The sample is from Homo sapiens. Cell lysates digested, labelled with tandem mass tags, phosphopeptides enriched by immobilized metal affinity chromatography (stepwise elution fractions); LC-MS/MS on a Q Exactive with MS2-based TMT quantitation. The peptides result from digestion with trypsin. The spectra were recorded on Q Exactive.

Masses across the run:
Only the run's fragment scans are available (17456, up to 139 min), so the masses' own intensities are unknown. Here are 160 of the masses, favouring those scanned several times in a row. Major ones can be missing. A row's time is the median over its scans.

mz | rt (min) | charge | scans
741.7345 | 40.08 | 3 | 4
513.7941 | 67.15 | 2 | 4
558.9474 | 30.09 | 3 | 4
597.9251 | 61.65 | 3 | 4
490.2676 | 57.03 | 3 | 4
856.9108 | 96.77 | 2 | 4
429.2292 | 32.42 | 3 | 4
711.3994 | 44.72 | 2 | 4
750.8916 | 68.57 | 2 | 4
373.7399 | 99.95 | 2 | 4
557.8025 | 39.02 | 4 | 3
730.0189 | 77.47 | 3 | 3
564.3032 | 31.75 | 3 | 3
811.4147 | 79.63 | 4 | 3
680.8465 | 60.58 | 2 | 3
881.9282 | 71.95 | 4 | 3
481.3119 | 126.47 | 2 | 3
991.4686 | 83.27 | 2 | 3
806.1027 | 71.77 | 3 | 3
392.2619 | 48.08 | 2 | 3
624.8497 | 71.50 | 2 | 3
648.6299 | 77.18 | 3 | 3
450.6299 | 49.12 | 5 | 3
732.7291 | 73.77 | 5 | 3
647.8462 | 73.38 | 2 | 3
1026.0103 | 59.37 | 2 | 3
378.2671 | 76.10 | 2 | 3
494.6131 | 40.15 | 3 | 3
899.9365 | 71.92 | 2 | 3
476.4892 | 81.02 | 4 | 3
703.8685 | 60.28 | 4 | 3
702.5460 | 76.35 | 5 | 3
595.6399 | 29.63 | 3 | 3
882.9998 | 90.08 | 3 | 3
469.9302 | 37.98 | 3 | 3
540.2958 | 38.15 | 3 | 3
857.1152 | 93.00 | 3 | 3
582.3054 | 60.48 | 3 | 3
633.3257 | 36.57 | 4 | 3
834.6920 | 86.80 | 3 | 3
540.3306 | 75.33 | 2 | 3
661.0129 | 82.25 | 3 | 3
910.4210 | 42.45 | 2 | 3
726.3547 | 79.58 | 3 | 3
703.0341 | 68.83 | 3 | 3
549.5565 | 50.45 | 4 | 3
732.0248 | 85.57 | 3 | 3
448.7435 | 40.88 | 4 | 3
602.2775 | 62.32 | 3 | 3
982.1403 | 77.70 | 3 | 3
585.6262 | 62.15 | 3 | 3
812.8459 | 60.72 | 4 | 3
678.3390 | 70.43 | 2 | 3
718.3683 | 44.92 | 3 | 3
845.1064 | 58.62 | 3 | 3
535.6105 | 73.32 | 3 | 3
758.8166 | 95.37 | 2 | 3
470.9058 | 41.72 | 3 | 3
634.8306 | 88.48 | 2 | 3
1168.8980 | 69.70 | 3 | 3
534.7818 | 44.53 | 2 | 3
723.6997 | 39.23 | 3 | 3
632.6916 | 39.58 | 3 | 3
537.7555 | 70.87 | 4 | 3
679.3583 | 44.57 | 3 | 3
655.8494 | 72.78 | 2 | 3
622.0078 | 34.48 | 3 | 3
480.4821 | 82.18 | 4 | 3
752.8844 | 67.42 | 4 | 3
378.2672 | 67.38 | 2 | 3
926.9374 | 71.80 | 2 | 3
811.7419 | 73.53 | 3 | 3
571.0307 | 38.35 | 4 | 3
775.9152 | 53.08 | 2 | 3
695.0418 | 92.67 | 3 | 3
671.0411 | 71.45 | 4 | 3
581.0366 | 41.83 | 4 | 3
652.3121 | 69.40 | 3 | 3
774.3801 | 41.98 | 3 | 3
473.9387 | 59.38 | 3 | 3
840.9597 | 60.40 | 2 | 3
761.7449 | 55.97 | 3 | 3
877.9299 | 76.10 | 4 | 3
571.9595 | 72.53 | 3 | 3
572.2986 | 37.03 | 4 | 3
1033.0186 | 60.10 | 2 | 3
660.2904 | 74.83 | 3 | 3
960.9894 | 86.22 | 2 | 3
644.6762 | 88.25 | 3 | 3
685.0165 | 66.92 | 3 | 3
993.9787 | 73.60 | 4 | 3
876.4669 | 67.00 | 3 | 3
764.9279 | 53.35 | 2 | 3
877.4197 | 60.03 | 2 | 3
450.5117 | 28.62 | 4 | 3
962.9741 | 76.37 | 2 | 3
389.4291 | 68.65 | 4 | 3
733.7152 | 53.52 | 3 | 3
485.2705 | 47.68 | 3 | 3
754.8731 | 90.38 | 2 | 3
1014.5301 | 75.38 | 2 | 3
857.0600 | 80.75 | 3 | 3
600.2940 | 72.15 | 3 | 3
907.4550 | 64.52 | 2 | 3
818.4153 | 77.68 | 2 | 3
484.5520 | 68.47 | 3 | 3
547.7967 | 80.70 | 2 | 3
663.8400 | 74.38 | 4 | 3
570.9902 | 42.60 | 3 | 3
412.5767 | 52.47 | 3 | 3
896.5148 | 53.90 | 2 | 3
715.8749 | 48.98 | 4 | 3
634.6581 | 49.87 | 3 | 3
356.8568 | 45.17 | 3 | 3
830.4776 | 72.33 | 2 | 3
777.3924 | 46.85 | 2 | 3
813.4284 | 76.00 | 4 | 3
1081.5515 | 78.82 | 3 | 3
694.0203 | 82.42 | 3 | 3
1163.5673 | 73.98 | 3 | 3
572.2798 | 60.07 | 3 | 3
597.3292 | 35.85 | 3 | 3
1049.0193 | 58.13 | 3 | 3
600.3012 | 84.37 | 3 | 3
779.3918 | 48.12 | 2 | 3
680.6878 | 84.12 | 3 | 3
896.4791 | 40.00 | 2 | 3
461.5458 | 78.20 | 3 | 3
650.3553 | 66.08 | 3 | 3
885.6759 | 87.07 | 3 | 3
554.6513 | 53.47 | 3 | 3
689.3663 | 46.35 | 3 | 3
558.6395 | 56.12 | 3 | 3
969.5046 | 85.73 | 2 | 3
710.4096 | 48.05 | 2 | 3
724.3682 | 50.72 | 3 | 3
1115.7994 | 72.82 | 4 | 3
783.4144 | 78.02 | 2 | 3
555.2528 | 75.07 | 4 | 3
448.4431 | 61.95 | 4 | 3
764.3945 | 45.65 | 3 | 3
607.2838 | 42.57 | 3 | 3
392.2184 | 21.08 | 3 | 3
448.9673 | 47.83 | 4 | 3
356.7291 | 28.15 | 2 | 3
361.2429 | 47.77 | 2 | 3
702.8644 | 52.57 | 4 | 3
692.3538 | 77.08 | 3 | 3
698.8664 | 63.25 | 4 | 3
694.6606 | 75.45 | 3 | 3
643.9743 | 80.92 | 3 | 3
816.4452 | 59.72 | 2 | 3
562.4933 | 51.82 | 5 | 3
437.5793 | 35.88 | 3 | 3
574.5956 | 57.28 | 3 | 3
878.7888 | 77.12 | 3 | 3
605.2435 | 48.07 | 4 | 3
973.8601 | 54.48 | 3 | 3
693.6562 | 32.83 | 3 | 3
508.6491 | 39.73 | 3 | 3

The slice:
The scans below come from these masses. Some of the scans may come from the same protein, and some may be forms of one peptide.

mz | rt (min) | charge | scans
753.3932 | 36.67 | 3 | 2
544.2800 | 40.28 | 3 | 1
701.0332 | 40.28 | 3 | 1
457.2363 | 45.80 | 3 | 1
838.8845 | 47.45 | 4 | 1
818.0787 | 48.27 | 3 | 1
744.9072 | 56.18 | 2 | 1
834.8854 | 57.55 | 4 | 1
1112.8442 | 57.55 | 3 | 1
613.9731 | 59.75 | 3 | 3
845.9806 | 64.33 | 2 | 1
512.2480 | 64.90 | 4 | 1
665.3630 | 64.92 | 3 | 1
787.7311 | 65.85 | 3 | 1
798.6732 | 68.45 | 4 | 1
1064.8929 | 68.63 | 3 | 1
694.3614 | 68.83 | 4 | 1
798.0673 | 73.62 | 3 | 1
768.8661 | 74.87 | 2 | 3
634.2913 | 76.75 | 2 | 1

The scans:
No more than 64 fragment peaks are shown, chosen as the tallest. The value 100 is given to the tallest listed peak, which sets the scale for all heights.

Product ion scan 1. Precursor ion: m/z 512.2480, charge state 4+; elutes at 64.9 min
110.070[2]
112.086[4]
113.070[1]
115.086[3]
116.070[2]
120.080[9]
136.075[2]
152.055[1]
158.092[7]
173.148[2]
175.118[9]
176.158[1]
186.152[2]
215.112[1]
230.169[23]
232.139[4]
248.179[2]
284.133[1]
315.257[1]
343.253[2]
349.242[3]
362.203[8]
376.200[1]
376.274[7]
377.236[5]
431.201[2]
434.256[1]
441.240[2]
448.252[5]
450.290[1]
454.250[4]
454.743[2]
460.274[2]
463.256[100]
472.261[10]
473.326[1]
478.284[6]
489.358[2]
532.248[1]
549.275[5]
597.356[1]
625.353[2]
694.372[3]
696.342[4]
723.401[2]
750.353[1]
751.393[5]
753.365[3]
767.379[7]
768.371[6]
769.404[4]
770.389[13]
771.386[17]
Labelled peaks: no assignments
Leading candidate: no confident match

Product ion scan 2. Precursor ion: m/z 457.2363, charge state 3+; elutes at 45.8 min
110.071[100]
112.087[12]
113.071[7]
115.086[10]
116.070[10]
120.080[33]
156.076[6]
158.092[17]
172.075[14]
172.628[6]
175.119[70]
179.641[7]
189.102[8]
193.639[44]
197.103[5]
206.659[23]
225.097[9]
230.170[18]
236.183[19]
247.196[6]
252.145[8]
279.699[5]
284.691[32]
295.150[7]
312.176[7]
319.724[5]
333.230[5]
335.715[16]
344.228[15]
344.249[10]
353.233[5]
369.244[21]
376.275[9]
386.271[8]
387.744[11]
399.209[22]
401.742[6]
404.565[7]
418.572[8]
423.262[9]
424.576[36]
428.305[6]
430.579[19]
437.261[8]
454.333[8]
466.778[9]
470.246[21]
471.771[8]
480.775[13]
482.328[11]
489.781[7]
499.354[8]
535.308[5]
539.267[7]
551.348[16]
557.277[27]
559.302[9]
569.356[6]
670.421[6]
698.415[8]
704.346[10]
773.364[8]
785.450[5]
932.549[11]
Labelled peaks: y1 at 175.119, y2 at 312.176, y3 at 399.209, y4 at 470.246, y5 at 557.277, y6 at 704.346, b1 at 386.271, b1++ at 193.639, b2 at 499.354, y1-NH3 at 158.092, y2-NH3 at 295.150, y5-H2O at 539.267, y7-H3PO4 at 773.364, b2-NH3 at 482.328, b3-H3PO4++ at 284.691, b5-H3PO4++ at 401.742, b6-H3PO4++ at 437.261, b7-H3PO4++ at 480.775, parent-H3PO4+++ at 424.576, SH-CO internal at 197.103, SH internal at 225.097, imm H at 110.071, imm R-NH3 at 112.087, imm F at 120.080, intact tag at 230.170
Leading candidate: (+229.16)-RIS(+79.97)FSASHR (0.99)

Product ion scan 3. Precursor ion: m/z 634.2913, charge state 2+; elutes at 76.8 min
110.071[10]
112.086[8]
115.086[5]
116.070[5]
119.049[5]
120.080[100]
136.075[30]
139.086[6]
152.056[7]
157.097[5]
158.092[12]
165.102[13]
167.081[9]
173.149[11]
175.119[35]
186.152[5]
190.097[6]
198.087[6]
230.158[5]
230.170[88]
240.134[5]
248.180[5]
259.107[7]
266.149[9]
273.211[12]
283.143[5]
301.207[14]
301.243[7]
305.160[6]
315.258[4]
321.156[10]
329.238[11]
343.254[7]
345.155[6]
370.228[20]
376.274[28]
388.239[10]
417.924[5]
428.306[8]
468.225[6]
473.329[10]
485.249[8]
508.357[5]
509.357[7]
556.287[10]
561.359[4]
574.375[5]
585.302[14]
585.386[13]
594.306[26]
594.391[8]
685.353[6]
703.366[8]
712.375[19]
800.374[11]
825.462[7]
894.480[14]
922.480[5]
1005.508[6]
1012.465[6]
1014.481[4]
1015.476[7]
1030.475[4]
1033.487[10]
Labelled peaks: y1 at 175.119, y3 at 485.249, y6 at 800.374, b1 at 301.207, y1-NH3 at 158.092, y2-NH3 at 305.160, y3-NH3 at 468.225, b2-H3PO4 at 370.228, b5-H3PO4 at 685.353, a1 at 273.211, parent-H3PO4++ at 585.302, imm R-NH3 at 112.086, imm F at 120.080, imm Y at 136.075, intact tag at 230.170
Leading candidate: (+229.16)-AS(+79.97)PMSYFR (0.85) / (+229.16)-ASPMS(+79.97)YFR (0.10)

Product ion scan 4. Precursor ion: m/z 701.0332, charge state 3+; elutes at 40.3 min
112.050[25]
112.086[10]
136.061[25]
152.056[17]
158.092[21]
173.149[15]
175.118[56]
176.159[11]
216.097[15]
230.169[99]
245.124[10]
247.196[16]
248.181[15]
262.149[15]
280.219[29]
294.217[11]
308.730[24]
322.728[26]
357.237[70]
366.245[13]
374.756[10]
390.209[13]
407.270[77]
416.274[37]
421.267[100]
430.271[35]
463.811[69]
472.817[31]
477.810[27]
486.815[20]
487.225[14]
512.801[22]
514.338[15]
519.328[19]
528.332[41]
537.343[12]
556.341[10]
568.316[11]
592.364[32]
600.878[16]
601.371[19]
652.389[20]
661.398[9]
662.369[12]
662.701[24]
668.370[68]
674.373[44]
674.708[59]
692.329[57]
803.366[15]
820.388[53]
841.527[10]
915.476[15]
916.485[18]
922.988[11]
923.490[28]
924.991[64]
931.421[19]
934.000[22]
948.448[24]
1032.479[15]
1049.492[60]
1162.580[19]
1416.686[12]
Labelled peaks: y1 at 175.118, y2 at 262.149, y3 at 390.209, y6 at 692.329, y7 at 820.388, y8 at 948.448, y9 at 1049.492, y10 at 1162.580, b1++ at 294.217, b2++ at 322.728, y1-NH3 at 158.092, y2-NH3 at 245.124, y4-NH3 at 487.225, y7-NH3 at 803.366, y8-NH3 at 931.421, y13-H3PO4 at 1416.686, b3-H3PO4++ at 357.237, b4-H3PO4 at 841.527, b4-H3PO4++ at 421.267, b5-H3PO4++ at 477.810, b6-H3PO4++ at 528.332, b6-H2O++ at 568.316, b7-H3PO4++ at 592.364, parent-H3PO4+++ at 668.370, QS internal at 216.097, imm R-NH3 at 112.086, intact tag at 230.169
Leading candidate: (+229.16)-K(+229.16)GS(+79.97)QITQQSTNQSR (0.99)

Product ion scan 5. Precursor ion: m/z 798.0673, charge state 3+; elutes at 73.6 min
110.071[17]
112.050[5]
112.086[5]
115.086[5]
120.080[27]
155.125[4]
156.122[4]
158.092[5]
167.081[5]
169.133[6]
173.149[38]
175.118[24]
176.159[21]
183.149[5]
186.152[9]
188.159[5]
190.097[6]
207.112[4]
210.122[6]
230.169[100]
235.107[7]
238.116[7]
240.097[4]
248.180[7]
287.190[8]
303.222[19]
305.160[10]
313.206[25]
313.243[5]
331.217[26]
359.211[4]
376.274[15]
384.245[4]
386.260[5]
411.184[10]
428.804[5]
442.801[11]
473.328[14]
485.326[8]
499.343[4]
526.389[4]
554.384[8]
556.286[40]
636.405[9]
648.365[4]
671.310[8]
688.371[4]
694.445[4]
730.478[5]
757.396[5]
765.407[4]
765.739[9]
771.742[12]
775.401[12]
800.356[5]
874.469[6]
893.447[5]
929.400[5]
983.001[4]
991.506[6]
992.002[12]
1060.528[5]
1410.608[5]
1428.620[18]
Labelled peaks: y1 at 175.118, y4 at 556.286, y5 at 671.310, y6 at 800.356, y7 at 929.400, y12 at 1428.620, y13++ at 893.447, y15++ at 991.506, b1 at 411.184, y1-NH3 at 158.092, y2-NH3 at 305.160, y12-H2O at 1410.608, parent-H3PO4+++ at 765.407, PVK(+229.16) internal at 554.384, imm R-NH3 at 112.086, imm F at 120.080, intact tag at 230.169, parent-H3PO4+++ isotope at 765.739, y15++ isotope at 992.002
Leading candidate: (+229.16)-T(+79.97)PVK(+229.16)PSSVEEEDSFFR (0.80) / (+229.16)-TPVK(+229.16)PSS(+79.97)VEEEDSFFR (0.10) / (+229.16)-TPVK(+229.16)PS(+79.97)SVEEEDSFFR (0.05)

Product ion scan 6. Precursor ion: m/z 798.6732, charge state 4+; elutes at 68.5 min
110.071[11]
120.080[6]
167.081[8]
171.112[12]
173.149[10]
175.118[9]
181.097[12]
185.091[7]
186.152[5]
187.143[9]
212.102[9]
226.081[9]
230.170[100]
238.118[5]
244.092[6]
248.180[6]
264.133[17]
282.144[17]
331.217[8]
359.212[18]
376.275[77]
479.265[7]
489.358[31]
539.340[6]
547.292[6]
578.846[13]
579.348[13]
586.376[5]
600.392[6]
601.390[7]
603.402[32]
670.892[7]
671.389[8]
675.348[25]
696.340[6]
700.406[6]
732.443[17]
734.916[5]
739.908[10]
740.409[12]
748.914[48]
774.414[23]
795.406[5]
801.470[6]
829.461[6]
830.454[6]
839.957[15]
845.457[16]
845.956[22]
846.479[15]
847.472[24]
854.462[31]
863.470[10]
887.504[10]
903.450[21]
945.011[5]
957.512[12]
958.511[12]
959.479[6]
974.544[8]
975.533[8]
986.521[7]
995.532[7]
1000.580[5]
Labelled peaks: y1 at 376.275, y2 at 489.358, y3 at 603.402, y4 at 732.443, y5 at 846.479, y6 at 974.544, b1 at 359.212, b3 at 547.292, b4 at 675.348, b5 at 774.414, b6 at 887.504, b7 at 1000.580, b8++ at 578.846, b10++ at 670.892, b14++ at 903.450, y3-NH3 at 586.376, y5-NH3 at 829.461, y6-NH3 at 957.512, y6-NH3++ at 479.265, b12-H3PO4++ at 748.914, b14-H3PO4++ at 854.462, a1 at 331.217, PS-H2O internal at 167.081, PS internal at 185.091, PN internal at 212.102, NE-H2O internal at 226.081, NE internal at 244.092, intact tag at 230.170, b8++ isotope at 579.348, b10++ isotope at 671.389, y6-NH3 isotope at 958.511
Leading candidate: (+229.16)-ETSQVILRPSSS(+79.97)PNPTTIQNENLK(+229.16) (0.80) / (+229.16)-ETSQVILRPSS(+79.97)SPNPTTIQNENLK(+229.16) (0.15)

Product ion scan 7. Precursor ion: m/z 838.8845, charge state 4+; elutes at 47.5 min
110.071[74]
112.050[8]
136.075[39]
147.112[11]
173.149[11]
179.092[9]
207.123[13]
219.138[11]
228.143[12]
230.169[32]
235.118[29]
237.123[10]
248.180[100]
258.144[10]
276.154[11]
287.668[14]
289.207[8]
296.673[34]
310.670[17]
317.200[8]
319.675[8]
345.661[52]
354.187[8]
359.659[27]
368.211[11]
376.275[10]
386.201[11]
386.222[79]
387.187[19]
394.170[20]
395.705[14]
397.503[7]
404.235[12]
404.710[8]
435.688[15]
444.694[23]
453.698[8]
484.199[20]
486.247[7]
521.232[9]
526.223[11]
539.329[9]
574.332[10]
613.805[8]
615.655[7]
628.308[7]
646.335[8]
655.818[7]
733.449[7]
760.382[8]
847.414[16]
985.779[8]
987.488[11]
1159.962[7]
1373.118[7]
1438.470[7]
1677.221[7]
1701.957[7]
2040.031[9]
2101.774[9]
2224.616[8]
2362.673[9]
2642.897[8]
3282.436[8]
Labelled peaks: y1 at 376.275, y17++ at 987.488, b1 at 317.200, b2 at 484.199, b4++ at 359.659, b6++ at 453.698, b2-H3PO4 at 386.222, b4-H3PO4++ at 310.670, b5-H3PO4++ at 354.187, b5-H2O++ at 394.170, b6-H3PO4++ at 404.710, b6-H2O++ at 444.694, b7-H2O++ at 526.223, a1 at 289.207, GSI internal at 258.144, imm H at 110.071, imm Y at 136.075, intact tag at 230.169
Leading candidate: (+229.16)-SS(+79.97)PHSTYYM(+15.99)GQSSSGGSIHSNLEQEK(+229.16) (0.85)

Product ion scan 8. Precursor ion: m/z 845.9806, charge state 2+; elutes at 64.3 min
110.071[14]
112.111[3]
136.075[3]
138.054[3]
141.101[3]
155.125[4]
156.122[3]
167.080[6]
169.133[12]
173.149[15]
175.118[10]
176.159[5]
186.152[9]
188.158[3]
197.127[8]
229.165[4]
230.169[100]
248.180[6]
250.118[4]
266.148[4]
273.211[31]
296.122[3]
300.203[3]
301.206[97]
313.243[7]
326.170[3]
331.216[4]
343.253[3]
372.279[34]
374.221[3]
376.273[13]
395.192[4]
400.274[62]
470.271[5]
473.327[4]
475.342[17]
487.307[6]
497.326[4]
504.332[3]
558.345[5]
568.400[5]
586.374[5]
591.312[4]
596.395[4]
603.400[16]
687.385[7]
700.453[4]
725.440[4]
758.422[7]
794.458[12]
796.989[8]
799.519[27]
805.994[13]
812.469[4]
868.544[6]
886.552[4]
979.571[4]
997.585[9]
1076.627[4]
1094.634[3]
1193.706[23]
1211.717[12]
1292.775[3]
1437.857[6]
Labelled peaks: y2 at 475.342, y3 at 603.400, y5 at 799.519, b1 at 301.206, b2 at 400.274, b3 at 497.326, b4 at 596.395, b5 at 725.440, y3-NH3 at 586.374, y6-H3PO4 at 868.544, y7-H3PO4 at 997.585, y9-H3PO4 at 1193.706, y10-H3PO4 at 1292.775, b6-H3PO4 at 794.458, a1 at 273.211, a2 at 372.279, a4 at 568.400, parent-H3PO4++ at 796.989, VP-CO internal at 169.133, VP internal at 197.127, PVE internal at 326.170, intact tag at 230.169
Leading candidate: (+229.16)-AVPVES(+79.97)PVQK(+229.16)V (0.99)

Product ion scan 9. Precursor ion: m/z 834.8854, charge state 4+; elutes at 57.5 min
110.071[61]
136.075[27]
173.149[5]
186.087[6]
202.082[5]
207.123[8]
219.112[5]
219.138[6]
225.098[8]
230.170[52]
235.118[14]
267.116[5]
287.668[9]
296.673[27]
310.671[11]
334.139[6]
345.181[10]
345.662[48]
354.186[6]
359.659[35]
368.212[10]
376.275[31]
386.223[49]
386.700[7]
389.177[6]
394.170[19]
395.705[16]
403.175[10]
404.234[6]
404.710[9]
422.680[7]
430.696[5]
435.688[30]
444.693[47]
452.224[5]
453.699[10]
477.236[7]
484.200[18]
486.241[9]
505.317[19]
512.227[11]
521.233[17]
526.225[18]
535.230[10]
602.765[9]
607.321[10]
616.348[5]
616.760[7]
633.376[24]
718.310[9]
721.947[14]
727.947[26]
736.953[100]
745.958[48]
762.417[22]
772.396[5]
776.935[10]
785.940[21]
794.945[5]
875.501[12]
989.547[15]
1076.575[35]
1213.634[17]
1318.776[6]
Relative to scan 7, the neutral mass is about 16.00 Da lighter. Shared peaks include scan 7's b2, b4++, b6++ and y1.
Labelled peaks: y1 at 376.275, y2 at 505.317, y3 at 633.376, y4 at 762.417, y5 at 875.501, y6 at 989.547, y7 at 1076.575, y8 at 1213.634, y8++ at 607.321, b2 at 484.200, b4 at 718.310, b4++ at 359.659, b5++ at 403.175, b6++ at 453.699, b7++ at 535.230, b8++ at 616.760, y3-NH3 at 616.348, b2-H3PO4 at 386.223, b4-H3PO4++ at 310.671, b5-H3PO4++ at 354.186, b5-H2O++ at 394.170, b6-H3PO4++ at 404.710, b6-H2O++ at 444.693, b7-H3PO4++ at 486.241, b7-H2O++ at 526.225, GQ internal at 186.087, SN internal at 202.082, PH-CO internal at 207.123, HS internal at 225.098, PH internal at 235.118, IHSN internal at 452.224, imm H at 110.071, imm Y at 136.075, intact tag at 230.170
Leading candidate: (+229.16)-SS(+79.97)PHSTYYMGQSSSGGSIHSNLEQEK(+229.16) (0.60) / (+229.16)-S(+79.97)SPHSTYYMGQSSSGGSIHSNLEQEK(+229.16) (0.40)

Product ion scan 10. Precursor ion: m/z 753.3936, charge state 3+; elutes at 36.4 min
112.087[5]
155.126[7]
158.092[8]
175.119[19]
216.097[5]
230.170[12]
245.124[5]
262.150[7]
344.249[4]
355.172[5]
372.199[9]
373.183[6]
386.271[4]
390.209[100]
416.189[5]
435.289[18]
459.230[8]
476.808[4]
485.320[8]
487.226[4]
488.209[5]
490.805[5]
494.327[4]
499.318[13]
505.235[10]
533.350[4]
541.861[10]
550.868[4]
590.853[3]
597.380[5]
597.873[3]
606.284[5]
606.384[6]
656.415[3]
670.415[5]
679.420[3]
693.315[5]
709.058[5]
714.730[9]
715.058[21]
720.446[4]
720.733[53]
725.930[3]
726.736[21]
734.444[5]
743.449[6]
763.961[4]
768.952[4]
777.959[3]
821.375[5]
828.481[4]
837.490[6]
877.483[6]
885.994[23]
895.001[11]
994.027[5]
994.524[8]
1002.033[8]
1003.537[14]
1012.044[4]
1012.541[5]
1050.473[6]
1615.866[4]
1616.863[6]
Relative to scan 4, this peptide measures about 157.08 Da heavier. The peaks in common include that scan's y1, y2 and y3.
Labelled peaks: y1 at 175.119, y2 at 262.150, y3 at 390.209, y4 at 505.235, y5 at 606.284, b1 at 386.271, b8++ at 679.420, b9++ at 743.449, y1-NH3 at 158.092, y2-NH3 at 245.124, y3-H2O at 372.199, y3-NH3 at 373.183, y4-H2O at 487.226, y4-NH3 at 488.209, b4-H2O++ at 435.289, b5-H2O++ at 499.318, b7-H2O++ at 606.384, b8-H2O++ at 670.415, b9-H2O++ at 734.444, b10-H3PO4++ at 777.959, b11-H3PO4++ at 828.481, b12-H3PO4++ at 885.994, parent-H3PO4+++ at 720.733, SQ internal at 216.097, imm R-NH3 at 112.087, intact tag at 230.170
Leading candidate: (+229.16)-RK(+229.16)GSQITQQS(+79.97)TN(+0.98)QSR (0.90)

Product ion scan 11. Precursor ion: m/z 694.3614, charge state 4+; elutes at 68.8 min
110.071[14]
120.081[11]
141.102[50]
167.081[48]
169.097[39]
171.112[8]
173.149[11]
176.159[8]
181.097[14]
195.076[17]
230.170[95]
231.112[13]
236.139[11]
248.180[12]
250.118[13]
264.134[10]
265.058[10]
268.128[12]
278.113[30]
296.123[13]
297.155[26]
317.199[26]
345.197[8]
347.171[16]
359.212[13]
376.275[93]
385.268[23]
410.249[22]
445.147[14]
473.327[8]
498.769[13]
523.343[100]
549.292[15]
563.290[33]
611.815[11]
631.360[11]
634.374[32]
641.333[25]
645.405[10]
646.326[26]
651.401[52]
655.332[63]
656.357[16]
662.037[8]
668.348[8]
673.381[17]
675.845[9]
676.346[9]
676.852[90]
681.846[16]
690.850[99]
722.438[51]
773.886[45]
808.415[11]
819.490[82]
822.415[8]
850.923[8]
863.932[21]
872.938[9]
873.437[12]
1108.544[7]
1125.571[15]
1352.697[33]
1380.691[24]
Labelled peaks: y1 at 376.275, y2 at 523.343, y3 at 651.401, y4 at 722.438, y5 at 819.490, y5++ at 410.249, b1 at 359.212, b4 at 673.381, b7++ at 498.769, b8 at 1125.571, b8++ at 563.290, b9++ at 611.815, b10++ at 655.332, b11 at 1380.691, b11++ at 690.850, y3-NH3 at 634.374, b4-NH3 at 656.357, b8-NH3 at 1108.544, b10-H2O++ at 646.326, b11-H2O++ at 681.846, b13-H3PO4++ at 773.886, b14-H3PO4++ at 822.415, b15-H3PO4++ at 872.938, a11 at 1352.697, AP-CO internal at 141.102, AP internal at 169.097, PS(+79.97) internal at 265.058, PAQ internal at 297.155, AQF internal at 347.171, imm F at 120.081, intact tag at 230.170, b15-H3PO4++ isotope at 873.437
Leading candidate: (+229.16)-EASRPPEEPSAPS(+79.97)PTLPAQFK(+229.16) (0.98)

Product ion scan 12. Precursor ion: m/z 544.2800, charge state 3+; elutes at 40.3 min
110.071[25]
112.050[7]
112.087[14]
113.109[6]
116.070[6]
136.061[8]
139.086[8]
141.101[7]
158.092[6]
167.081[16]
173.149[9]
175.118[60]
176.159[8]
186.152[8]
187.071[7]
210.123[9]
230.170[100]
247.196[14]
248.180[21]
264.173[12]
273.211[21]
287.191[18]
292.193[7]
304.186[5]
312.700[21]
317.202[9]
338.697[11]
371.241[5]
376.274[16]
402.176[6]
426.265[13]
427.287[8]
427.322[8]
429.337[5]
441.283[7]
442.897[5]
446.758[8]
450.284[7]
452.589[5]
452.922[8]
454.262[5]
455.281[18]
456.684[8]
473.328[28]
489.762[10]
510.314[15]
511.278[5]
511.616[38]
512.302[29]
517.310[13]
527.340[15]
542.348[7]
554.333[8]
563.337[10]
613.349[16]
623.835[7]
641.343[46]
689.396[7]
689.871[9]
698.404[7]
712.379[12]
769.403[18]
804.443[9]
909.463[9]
Labelled peaks: y1 at 175.118, y4 at 527.340, y4++ at 264.173, y5++ at 312.700, b1 at 287.191, b3 at 455.281, b4 at 512.302, b5 at 641.343, b6 at 712.379, b7 at 769.403, y1-NH3 at 158.092, y4-NH3 at 510.314, y5-NH3++ at 304.186, y9-H3PO4++ at 446.758, y10-H3PO4++ at 511.278, y13-H3PO4++ at 623.835, b9-H3PO4 at 909.463, a3 at 427.287, a5 at 613.349, parent-H3PO4+++ at 511.616, PPVR internal at 450.284, imm R-NH3 at 112.087, intact tag at 230.170
Leading candidate: (+229.16)-GPAGEAGAS(+79.97)PPVRR (0.99)

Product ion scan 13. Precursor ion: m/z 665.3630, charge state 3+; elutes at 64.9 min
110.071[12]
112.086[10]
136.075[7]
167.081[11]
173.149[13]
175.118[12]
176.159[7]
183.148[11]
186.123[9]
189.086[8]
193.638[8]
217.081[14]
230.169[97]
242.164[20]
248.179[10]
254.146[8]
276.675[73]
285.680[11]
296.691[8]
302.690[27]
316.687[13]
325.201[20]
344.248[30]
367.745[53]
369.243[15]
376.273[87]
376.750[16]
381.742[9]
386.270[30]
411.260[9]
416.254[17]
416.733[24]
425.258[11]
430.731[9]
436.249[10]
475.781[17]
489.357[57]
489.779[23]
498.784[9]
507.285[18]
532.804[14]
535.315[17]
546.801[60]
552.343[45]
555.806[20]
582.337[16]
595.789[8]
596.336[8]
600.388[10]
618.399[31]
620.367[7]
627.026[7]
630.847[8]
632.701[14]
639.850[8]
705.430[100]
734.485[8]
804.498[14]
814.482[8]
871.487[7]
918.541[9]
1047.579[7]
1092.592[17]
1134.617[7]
Labelled peaks: y1 at 376.273, y2 at 489.357, y3 at 618.399, y4 at 705.430, y5 at 804.498, y6 at 918.541, y7 at 1047.579, y8 at 1134.617, b1 at 386.270, b1++ at 193.638, b2++ at 242.164, b5++ at 430.731, b8++ at 595.789, y3-H2O at 600.388, b3-H3PO4 at 552.343, b3-H3PO4++ at 276.675, b4-H3PO4++ at 325.201, b5-H3PO4++ at 381.742, b6-H3PO4++ at 425.258, b7-H3PO4++ at 489.779, b8-H3PO4 at 1092.592, b8-H3PO4++ at 546.801, b9-H3PO4++ at 596.336, b10-H3PO4++ at 639.850, parent-H3PO4+++ at 632.701, SE-CO internal at 189.086, SE internal at 217.081, imm R-NH3 at 112.086, intact tag at 230.169
Leading candidate: (+229.16)-RPS(+79.97)PLSENVSELK(+229.16) (0.99)

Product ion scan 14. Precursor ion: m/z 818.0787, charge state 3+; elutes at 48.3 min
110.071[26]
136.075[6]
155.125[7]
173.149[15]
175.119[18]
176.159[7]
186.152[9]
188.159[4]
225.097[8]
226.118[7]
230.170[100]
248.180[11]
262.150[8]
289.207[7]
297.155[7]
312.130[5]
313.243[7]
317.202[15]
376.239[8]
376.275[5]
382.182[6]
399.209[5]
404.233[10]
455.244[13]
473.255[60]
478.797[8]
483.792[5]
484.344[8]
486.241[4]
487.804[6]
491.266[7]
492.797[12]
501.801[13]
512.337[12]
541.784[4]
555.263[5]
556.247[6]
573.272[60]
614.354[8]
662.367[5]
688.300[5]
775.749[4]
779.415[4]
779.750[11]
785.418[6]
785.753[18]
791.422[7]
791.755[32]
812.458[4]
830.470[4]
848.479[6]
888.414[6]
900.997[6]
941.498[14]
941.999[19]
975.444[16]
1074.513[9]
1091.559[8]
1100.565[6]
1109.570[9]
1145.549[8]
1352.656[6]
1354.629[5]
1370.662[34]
Labelled peaks: y1 at 175.119, y2 at 262.150, y3 at 399.209, y4 at 486.241, y5 at 573.272, y6 at 688.300, y8 at 888.414, b1 at 317.202, b2 at 404.233, b3 at 491.266, b6++ at 501.801, b8++ at 614.354, y3-NH3 at 382.182, y5-H2O at 555.263, y5-NH3 at 556.247, y13-H3PO4 at 1352.656, b3-H2O at 473.255, b6-H2O++ at 492.797, a1 at 289.207, a2 at 376.239, parent-H3PO4+++ at 785.418, PQA internal at 297.155, SSH internal at 312.130, PGK(+229.16) internal at 512.337, imm H at 110.071, intact tag at 230.170
Leading candidate: (+229.16)-SSSPGK(+229.16)PQAVS(+79.97)SLN(+0.98)SSHSR (0.90)

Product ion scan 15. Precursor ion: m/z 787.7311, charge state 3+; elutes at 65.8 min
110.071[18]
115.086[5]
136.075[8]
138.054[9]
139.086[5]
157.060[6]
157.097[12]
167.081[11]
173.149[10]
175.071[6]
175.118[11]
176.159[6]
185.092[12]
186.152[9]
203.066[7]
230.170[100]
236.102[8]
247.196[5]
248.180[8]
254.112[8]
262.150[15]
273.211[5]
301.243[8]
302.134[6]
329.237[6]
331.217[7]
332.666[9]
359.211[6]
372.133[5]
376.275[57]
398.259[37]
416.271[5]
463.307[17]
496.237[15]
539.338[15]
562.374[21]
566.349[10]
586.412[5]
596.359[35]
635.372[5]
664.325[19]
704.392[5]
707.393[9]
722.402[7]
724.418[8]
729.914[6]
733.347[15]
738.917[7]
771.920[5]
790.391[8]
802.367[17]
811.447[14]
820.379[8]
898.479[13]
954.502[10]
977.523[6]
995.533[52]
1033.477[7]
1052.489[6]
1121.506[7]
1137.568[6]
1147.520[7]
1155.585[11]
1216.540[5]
Labelled peaks: y1 at 376.275, y2 at 539.338, y3 at 596.359, y4 at 724.418, y5 at 811.447, y6 at 898.479, y7 at 995.533, b1 at 329.237, b2 at 496.237, b4 at 664.325, b8 at 1052.489, y4-NH3 at 707.393, y7-H2O at 977.523, b2-H3PO4 at 398.259, b4-H3PO4 at 566.349, b5-H2O at 733.347, b6-H2O at 820.379, b8-H3PO4 at 954.502, b9-H2O at 1121.506, b10-H3PO4 at 1155.585, a1 at 301.243, SS-H2O internal at 157.060, PS-CO internal at 157.097, PS-H2O internal at 167.081, SS internal at 175.071, PS internal at 185.092, DS internal at 203.066, SVD internal at 302.134, imm Y at 136.075, intact tag at 230.170
Leading candidate: (+229.16)-VS(+79.97)PASSVDSNIPSSQGYK(+229.16) (0.99)

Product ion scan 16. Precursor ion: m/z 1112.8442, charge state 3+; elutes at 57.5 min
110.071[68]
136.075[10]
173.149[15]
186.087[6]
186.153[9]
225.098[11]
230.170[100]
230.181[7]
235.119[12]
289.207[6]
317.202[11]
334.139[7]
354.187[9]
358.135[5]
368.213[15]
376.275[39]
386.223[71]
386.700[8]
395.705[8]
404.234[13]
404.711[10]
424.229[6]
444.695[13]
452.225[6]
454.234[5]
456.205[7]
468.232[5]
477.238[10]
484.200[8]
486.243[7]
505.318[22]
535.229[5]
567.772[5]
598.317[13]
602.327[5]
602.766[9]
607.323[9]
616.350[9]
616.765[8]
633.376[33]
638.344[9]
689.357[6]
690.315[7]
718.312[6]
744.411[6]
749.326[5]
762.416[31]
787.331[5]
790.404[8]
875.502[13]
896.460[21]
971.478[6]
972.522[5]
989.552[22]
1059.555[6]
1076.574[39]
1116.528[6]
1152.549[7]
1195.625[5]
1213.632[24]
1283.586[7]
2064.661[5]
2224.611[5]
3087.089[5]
Against scan 7, the neutral mass is about 16.00 Da lighter. Shared peaks include scan 7's b1, b2 and y1.
Labelled peaks: y1 at 376.275, y2 at 505.318, y3 at 633.376, y4 at 762.416, y5 at 875.502, y6 at 989.552, y7 at 1076.574, y8 at 1213.632, y8++ at 607.323, b1 at 317.202, b2 at 484.200, b4 at 718.312, b7++ at 535.229, b8++ at 616.765, y3-NH3 at 616.350, y4-H2O at 744.411, y6-NH3 at 972.522, y7-NH3 at 1059.555, y8-H2O at 1195.625, y8-H2O++ at 598.317, b2-H3PO4 at 386.223, b5-H2O at 787.331, b5-H3PO4++ at 354.187, b6-H3PO4++ at 404.711, b6-H2O++ at 444.695, b7-H3PO4 at 971.478, b7-H3PO4++ at 486.243, b8-H3PO4++ at 567.772, a1 at 289.207, a2 at 456.205, a4 at 690.315, GQ internal at 186.087, HS internal at 225.098, PH internal at 235.119, IHSN internal at 452.225, PHSTYY internal at 749.326, imm H at 110.071, imm Y at 136.075, intact tag at 230.170
Leading candidate: (+229.16)-SS(+79.97)PHSTYYMGQSSSGGSIHSNLEQEK(+229.16) (0.70) / (+229.16)-SSPHS(+79.97)TYYMGQSSSGGSIHSNLEQEK(+229.16) (0.25)

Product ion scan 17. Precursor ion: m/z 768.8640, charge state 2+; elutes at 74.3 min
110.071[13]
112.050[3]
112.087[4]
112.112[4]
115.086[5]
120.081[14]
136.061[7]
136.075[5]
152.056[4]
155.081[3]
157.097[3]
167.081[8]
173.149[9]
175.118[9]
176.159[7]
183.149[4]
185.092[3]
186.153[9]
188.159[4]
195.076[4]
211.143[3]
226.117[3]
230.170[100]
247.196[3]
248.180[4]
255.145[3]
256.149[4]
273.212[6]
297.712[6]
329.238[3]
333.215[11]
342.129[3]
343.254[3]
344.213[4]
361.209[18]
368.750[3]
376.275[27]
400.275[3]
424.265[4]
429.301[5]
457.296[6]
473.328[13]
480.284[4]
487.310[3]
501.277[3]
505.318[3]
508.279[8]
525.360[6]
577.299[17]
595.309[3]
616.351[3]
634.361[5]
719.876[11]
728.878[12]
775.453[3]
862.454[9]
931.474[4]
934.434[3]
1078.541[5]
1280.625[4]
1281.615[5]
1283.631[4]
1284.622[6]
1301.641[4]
Labelled peaks: y1 at 376.275, y2 at 505.318, y3 at 634.361, y5 at 862.454, b1 at 361.209, b2 at 508.279, y2-H2O at 487.310, y3-H2O at 616.351, y6-H3PO4 at 931.474, y7-H3PO4 at 1078.541, b3-H3PO4 at 577.299, b6-H3PO4 at 934.434, a1 at 333.215, a2 at 480.284, parent-H3PO4++ at 719.876, imm F at 120.081, intact tag at 230.170
Leading candidate: (+229.16)-MFS(+79.97)PMEEK(+229.16) (0.99)

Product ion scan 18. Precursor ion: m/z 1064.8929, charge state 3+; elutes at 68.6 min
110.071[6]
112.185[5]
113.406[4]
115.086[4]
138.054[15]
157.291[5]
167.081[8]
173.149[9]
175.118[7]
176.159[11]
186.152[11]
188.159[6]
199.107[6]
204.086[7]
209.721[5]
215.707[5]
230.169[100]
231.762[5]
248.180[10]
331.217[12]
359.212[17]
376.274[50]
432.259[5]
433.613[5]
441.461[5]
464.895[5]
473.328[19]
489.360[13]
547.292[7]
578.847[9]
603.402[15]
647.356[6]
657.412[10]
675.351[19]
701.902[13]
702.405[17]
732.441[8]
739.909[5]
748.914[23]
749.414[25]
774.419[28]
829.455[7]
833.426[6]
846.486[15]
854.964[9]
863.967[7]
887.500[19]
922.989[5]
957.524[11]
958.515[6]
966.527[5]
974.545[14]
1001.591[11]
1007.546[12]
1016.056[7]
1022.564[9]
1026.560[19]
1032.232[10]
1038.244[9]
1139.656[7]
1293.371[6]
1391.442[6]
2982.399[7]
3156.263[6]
Labelled peaks: y1 at 376.274, y2 at 489.360, y3 at 603.402, y4 at 732.441, y5 at 846.486, y6 at 974.545, b1 at 359.212, b3 at 547.292, b4 at 675.351, b5 at 774.419, b6 at 887.500, b8++ at 578.847, y5-NH3 at 829.455, y6-NH3 at 957.524, b8-NH3 at 1139.656, b12-H3PO4++ at 748.914, a1 at 331.217, a4 at 647.356, intact tag at 230.169, b12-H3PO4++ isotope at 749.414
Leading candidate: (+229.16)-ETSQVILRPSSS(+79.97)PNPTTIQNENLK(+229.16) at M+1 (0.65) / (+229.16)-ETSQVILRPSS(+79.97)SPNPTTIQNENLK(+229.16) at M+1 (0.10) / (+229.16)-ETSQVILRPS(+79.97)SSPN(+0.98)PTTIQNENLK(+229.16) (0.10) / (+229.16)-ETSQVILRPS(+79.97)SSPNPTTIQNENLK(+229.16) at M+1 (0.10)

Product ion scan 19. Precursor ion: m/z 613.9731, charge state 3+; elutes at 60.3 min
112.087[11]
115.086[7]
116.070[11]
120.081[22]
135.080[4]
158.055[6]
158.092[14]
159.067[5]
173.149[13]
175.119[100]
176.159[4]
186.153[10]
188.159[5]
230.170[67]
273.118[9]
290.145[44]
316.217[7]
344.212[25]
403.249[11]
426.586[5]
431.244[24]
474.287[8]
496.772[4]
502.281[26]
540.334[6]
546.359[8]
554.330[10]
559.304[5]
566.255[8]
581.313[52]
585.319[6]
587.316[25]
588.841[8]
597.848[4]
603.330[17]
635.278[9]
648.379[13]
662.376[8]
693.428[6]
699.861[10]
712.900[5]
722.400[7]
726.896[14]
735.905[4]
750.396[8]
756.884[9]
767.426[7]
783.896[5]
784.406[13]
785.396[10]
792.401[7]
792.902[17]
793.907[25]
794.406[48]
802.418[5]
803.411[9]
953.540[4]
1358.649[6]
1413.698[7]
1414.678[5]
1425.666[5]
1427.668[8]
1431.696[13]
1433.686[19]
Labelled peaks: y1 at 175.119, y2 at 290.145, y4 at 566.255, b1 at 344.212, b2 at 431.244, b3 at 502.281, b4 at 603.330, b5 at 750.396, b6++ at 554.330, y1-NH3 at 158.092, y2-NH3 at 273.118, y5-H3PO4 at 635.278, y6-H3PO4++ at 496.772, y10-H3PO4++ at 699.861, b4-H2O at 585.319, b7-H3PO4++ at 588.841, b8-H3PO4++ at 662.376, b9-H3PO4++ at 726.896, b10-H3PO4++ at 784.406, a1 at 316.217, a2 at 403.249, a3 at 474.287, a5 at 722.400, parent-H3PO4+++ at 581.313, imm R-NH3 at 112.087, imm F at 120.081, intact tag at 230.170
Leading candidate: (+229.16)-NSATFK(+229.16)S(+79.97)FEDR (0.99)

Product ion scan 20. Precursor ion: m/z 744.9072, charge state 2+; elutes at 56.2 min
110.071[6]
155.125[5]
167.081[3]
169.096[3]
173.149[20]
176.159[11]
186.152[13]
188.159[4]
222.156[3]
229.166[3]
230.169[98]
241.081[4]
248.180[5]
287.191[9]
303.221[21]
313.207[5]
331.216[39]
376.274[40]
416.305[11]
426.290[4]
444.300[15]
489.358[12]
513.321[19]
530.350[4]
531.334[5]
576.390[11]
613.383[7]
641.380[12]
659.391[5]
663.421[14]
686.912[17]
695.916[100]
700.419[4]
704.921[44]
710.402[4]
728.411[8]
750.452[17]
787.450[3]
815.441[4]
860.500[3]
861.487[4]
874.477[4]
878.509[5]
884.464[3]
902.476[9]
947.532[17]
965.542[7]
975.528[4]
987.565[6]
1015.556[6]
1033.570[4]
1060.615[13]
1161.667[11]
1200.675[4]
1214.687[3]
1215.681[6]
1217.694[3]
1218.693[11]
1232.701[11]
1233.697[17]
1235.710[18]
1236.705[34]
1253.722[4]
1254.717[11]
Labelled peaks: y1 at 376.274, y2 at 489.358, y3 at 576.390, y4 at 663.421, y5 at 750.452, y6 at 878.509, b1 at 331.216, b2 at 444.300, y6-H2O at 860.500, y6-NH3 at 861.487, y7-H3PO4 at 947.532, y8-H3PO4 at 1060.615, b2-H2O at 426.290, b3-H3PO4 at 513.321, b4-H3PO4 at 641.380, b5-H3PO4 at 728.411, b6-H3PO4 at 815.441, b7-H3PO4 at 902.476, b8-H3PO4 at 1015.556, a1 at 303.221, a2 at 416.305, parent-H3PO4++ at 695.916, intact tag at 230.169
Leading candidate: (+229.16)-TIS(+79.97)QSSSLK(+229.16) (0.95)

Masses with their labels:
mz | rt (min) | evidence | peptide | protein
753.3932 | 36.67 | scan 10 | (+229.16)-RK(+229.16)GSQITQQS(+79.97)TN(+0.98)QSR | CDK9
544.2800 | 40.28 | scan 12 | (+229.16)-GPAGEAGAS(+79.97)PPVRR | SNTB2
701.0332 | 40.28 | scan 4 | (+229.16)-K(+229.16)GS(+79.97)QITQQSTNQSR | CDK9
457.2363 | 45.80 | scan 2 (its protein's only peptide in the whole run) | (+229.16)-RIS(+79.97)FSASHR | PTS (rests on one peptide)
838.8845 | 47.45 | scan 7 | (+229.16)-SS(+79.97)PHSTYYM(+15.99)GQSSSGGSIHSNLEQEK(+229.16) | KIDINS220
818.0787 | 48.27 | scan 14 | (+229.16)-SSSPGK(+229.16)PQAVS(+79.97)SLN(+0.98)SSHSR | AFF4
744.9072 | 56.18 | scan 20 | (+229.16)-TIS(+79.97)QSSSLK(+229.16) | AFF4
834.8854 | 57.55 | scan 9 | (+229.16)-SS(+79.97)PHSTYYMGQSSSGGSIHSNLEQEK(+229.16) (site uncertain) | KIDINS220
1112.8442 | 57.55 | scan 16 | (+229.16)-SS(+79.97)PHSTYYMGQSSSGGSIHSNLEQEK(+229.16) (site uncertain) | KIDINS220
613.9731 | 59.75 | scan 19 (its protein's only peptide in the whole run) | (+229.16)-NSATFK(+229.16)S(+79.97)FEDR | TPD52L2 (rests on one peptide)
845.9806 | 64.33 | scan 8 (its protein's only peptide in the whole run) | (+229.16)-AVPVES(+79.97)PVQK(+229.16)V | SLC35B2 (rests on one peptide)
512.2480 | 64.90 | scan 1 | unknown | -
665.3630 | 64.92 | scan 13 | (+229.16)-RPS(+79.97)PLSENVSELK(+229.16) | CDCA3
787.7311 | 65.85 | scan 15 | (+229.16)-VS(+79.97)PASSVDSNIPSSQGYK(+229.16) | AFF4
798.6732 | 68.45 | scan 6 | (+229.16)-ETSQVILRPSSS(+79.97)PNPTTIQNENLK(+229.16) (site uncertain) | KIDINS220
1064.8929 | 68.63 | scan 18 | (+229.16)-ETSQVILRPSSS(+79.97)PNPTTIQNENLK(+229.16) at M+1 (modification uncertain) | KIDINS220
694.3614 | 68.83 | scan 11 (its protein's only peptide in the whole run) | (+229.16)-EASRPPEEPSAPS(+79.97)PTLPAQFK(+229.16) | NELFA (rests on one peptide)
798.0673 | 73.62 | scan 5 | (+229.16)-T(+79.97)PVK(+229.16)PSSVEEEDSFFR (site uncertain) | AFF4
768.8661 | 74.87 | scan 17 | (+229.16)-MFS(+79.97)PMEEK(+229.16) | AFF4
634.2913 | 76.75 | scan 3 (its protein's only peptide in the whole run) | (+229.16)-AS(+79.97)PMSYFR (site uncertain) | TIGD1 (rests on one peptide)

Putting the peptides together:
- Scans 4 and 10: 2 peptides of Cyclin-dependent kinase 9 (CDK9, P50750). These scans cover residues 344-358 of its 372 residues.
- Scans 5, 14, 15, 17 and 20: 5 peptides of AF4/FMR2 family member 4 (AFF4, Q9UHB7). These scans cover residues 178-196, 486-503, 674-689, 692-699 and 834-842 of its 1163 residues.
- Scans 6, 7, 9, 16 and 18: 2 peptides of Kinase D-interacting substrate of 220 kDa (KIDINS220, Q9ULH0). These scans cover residues 1410-1435 and 1707-1730 of its 1771 residues.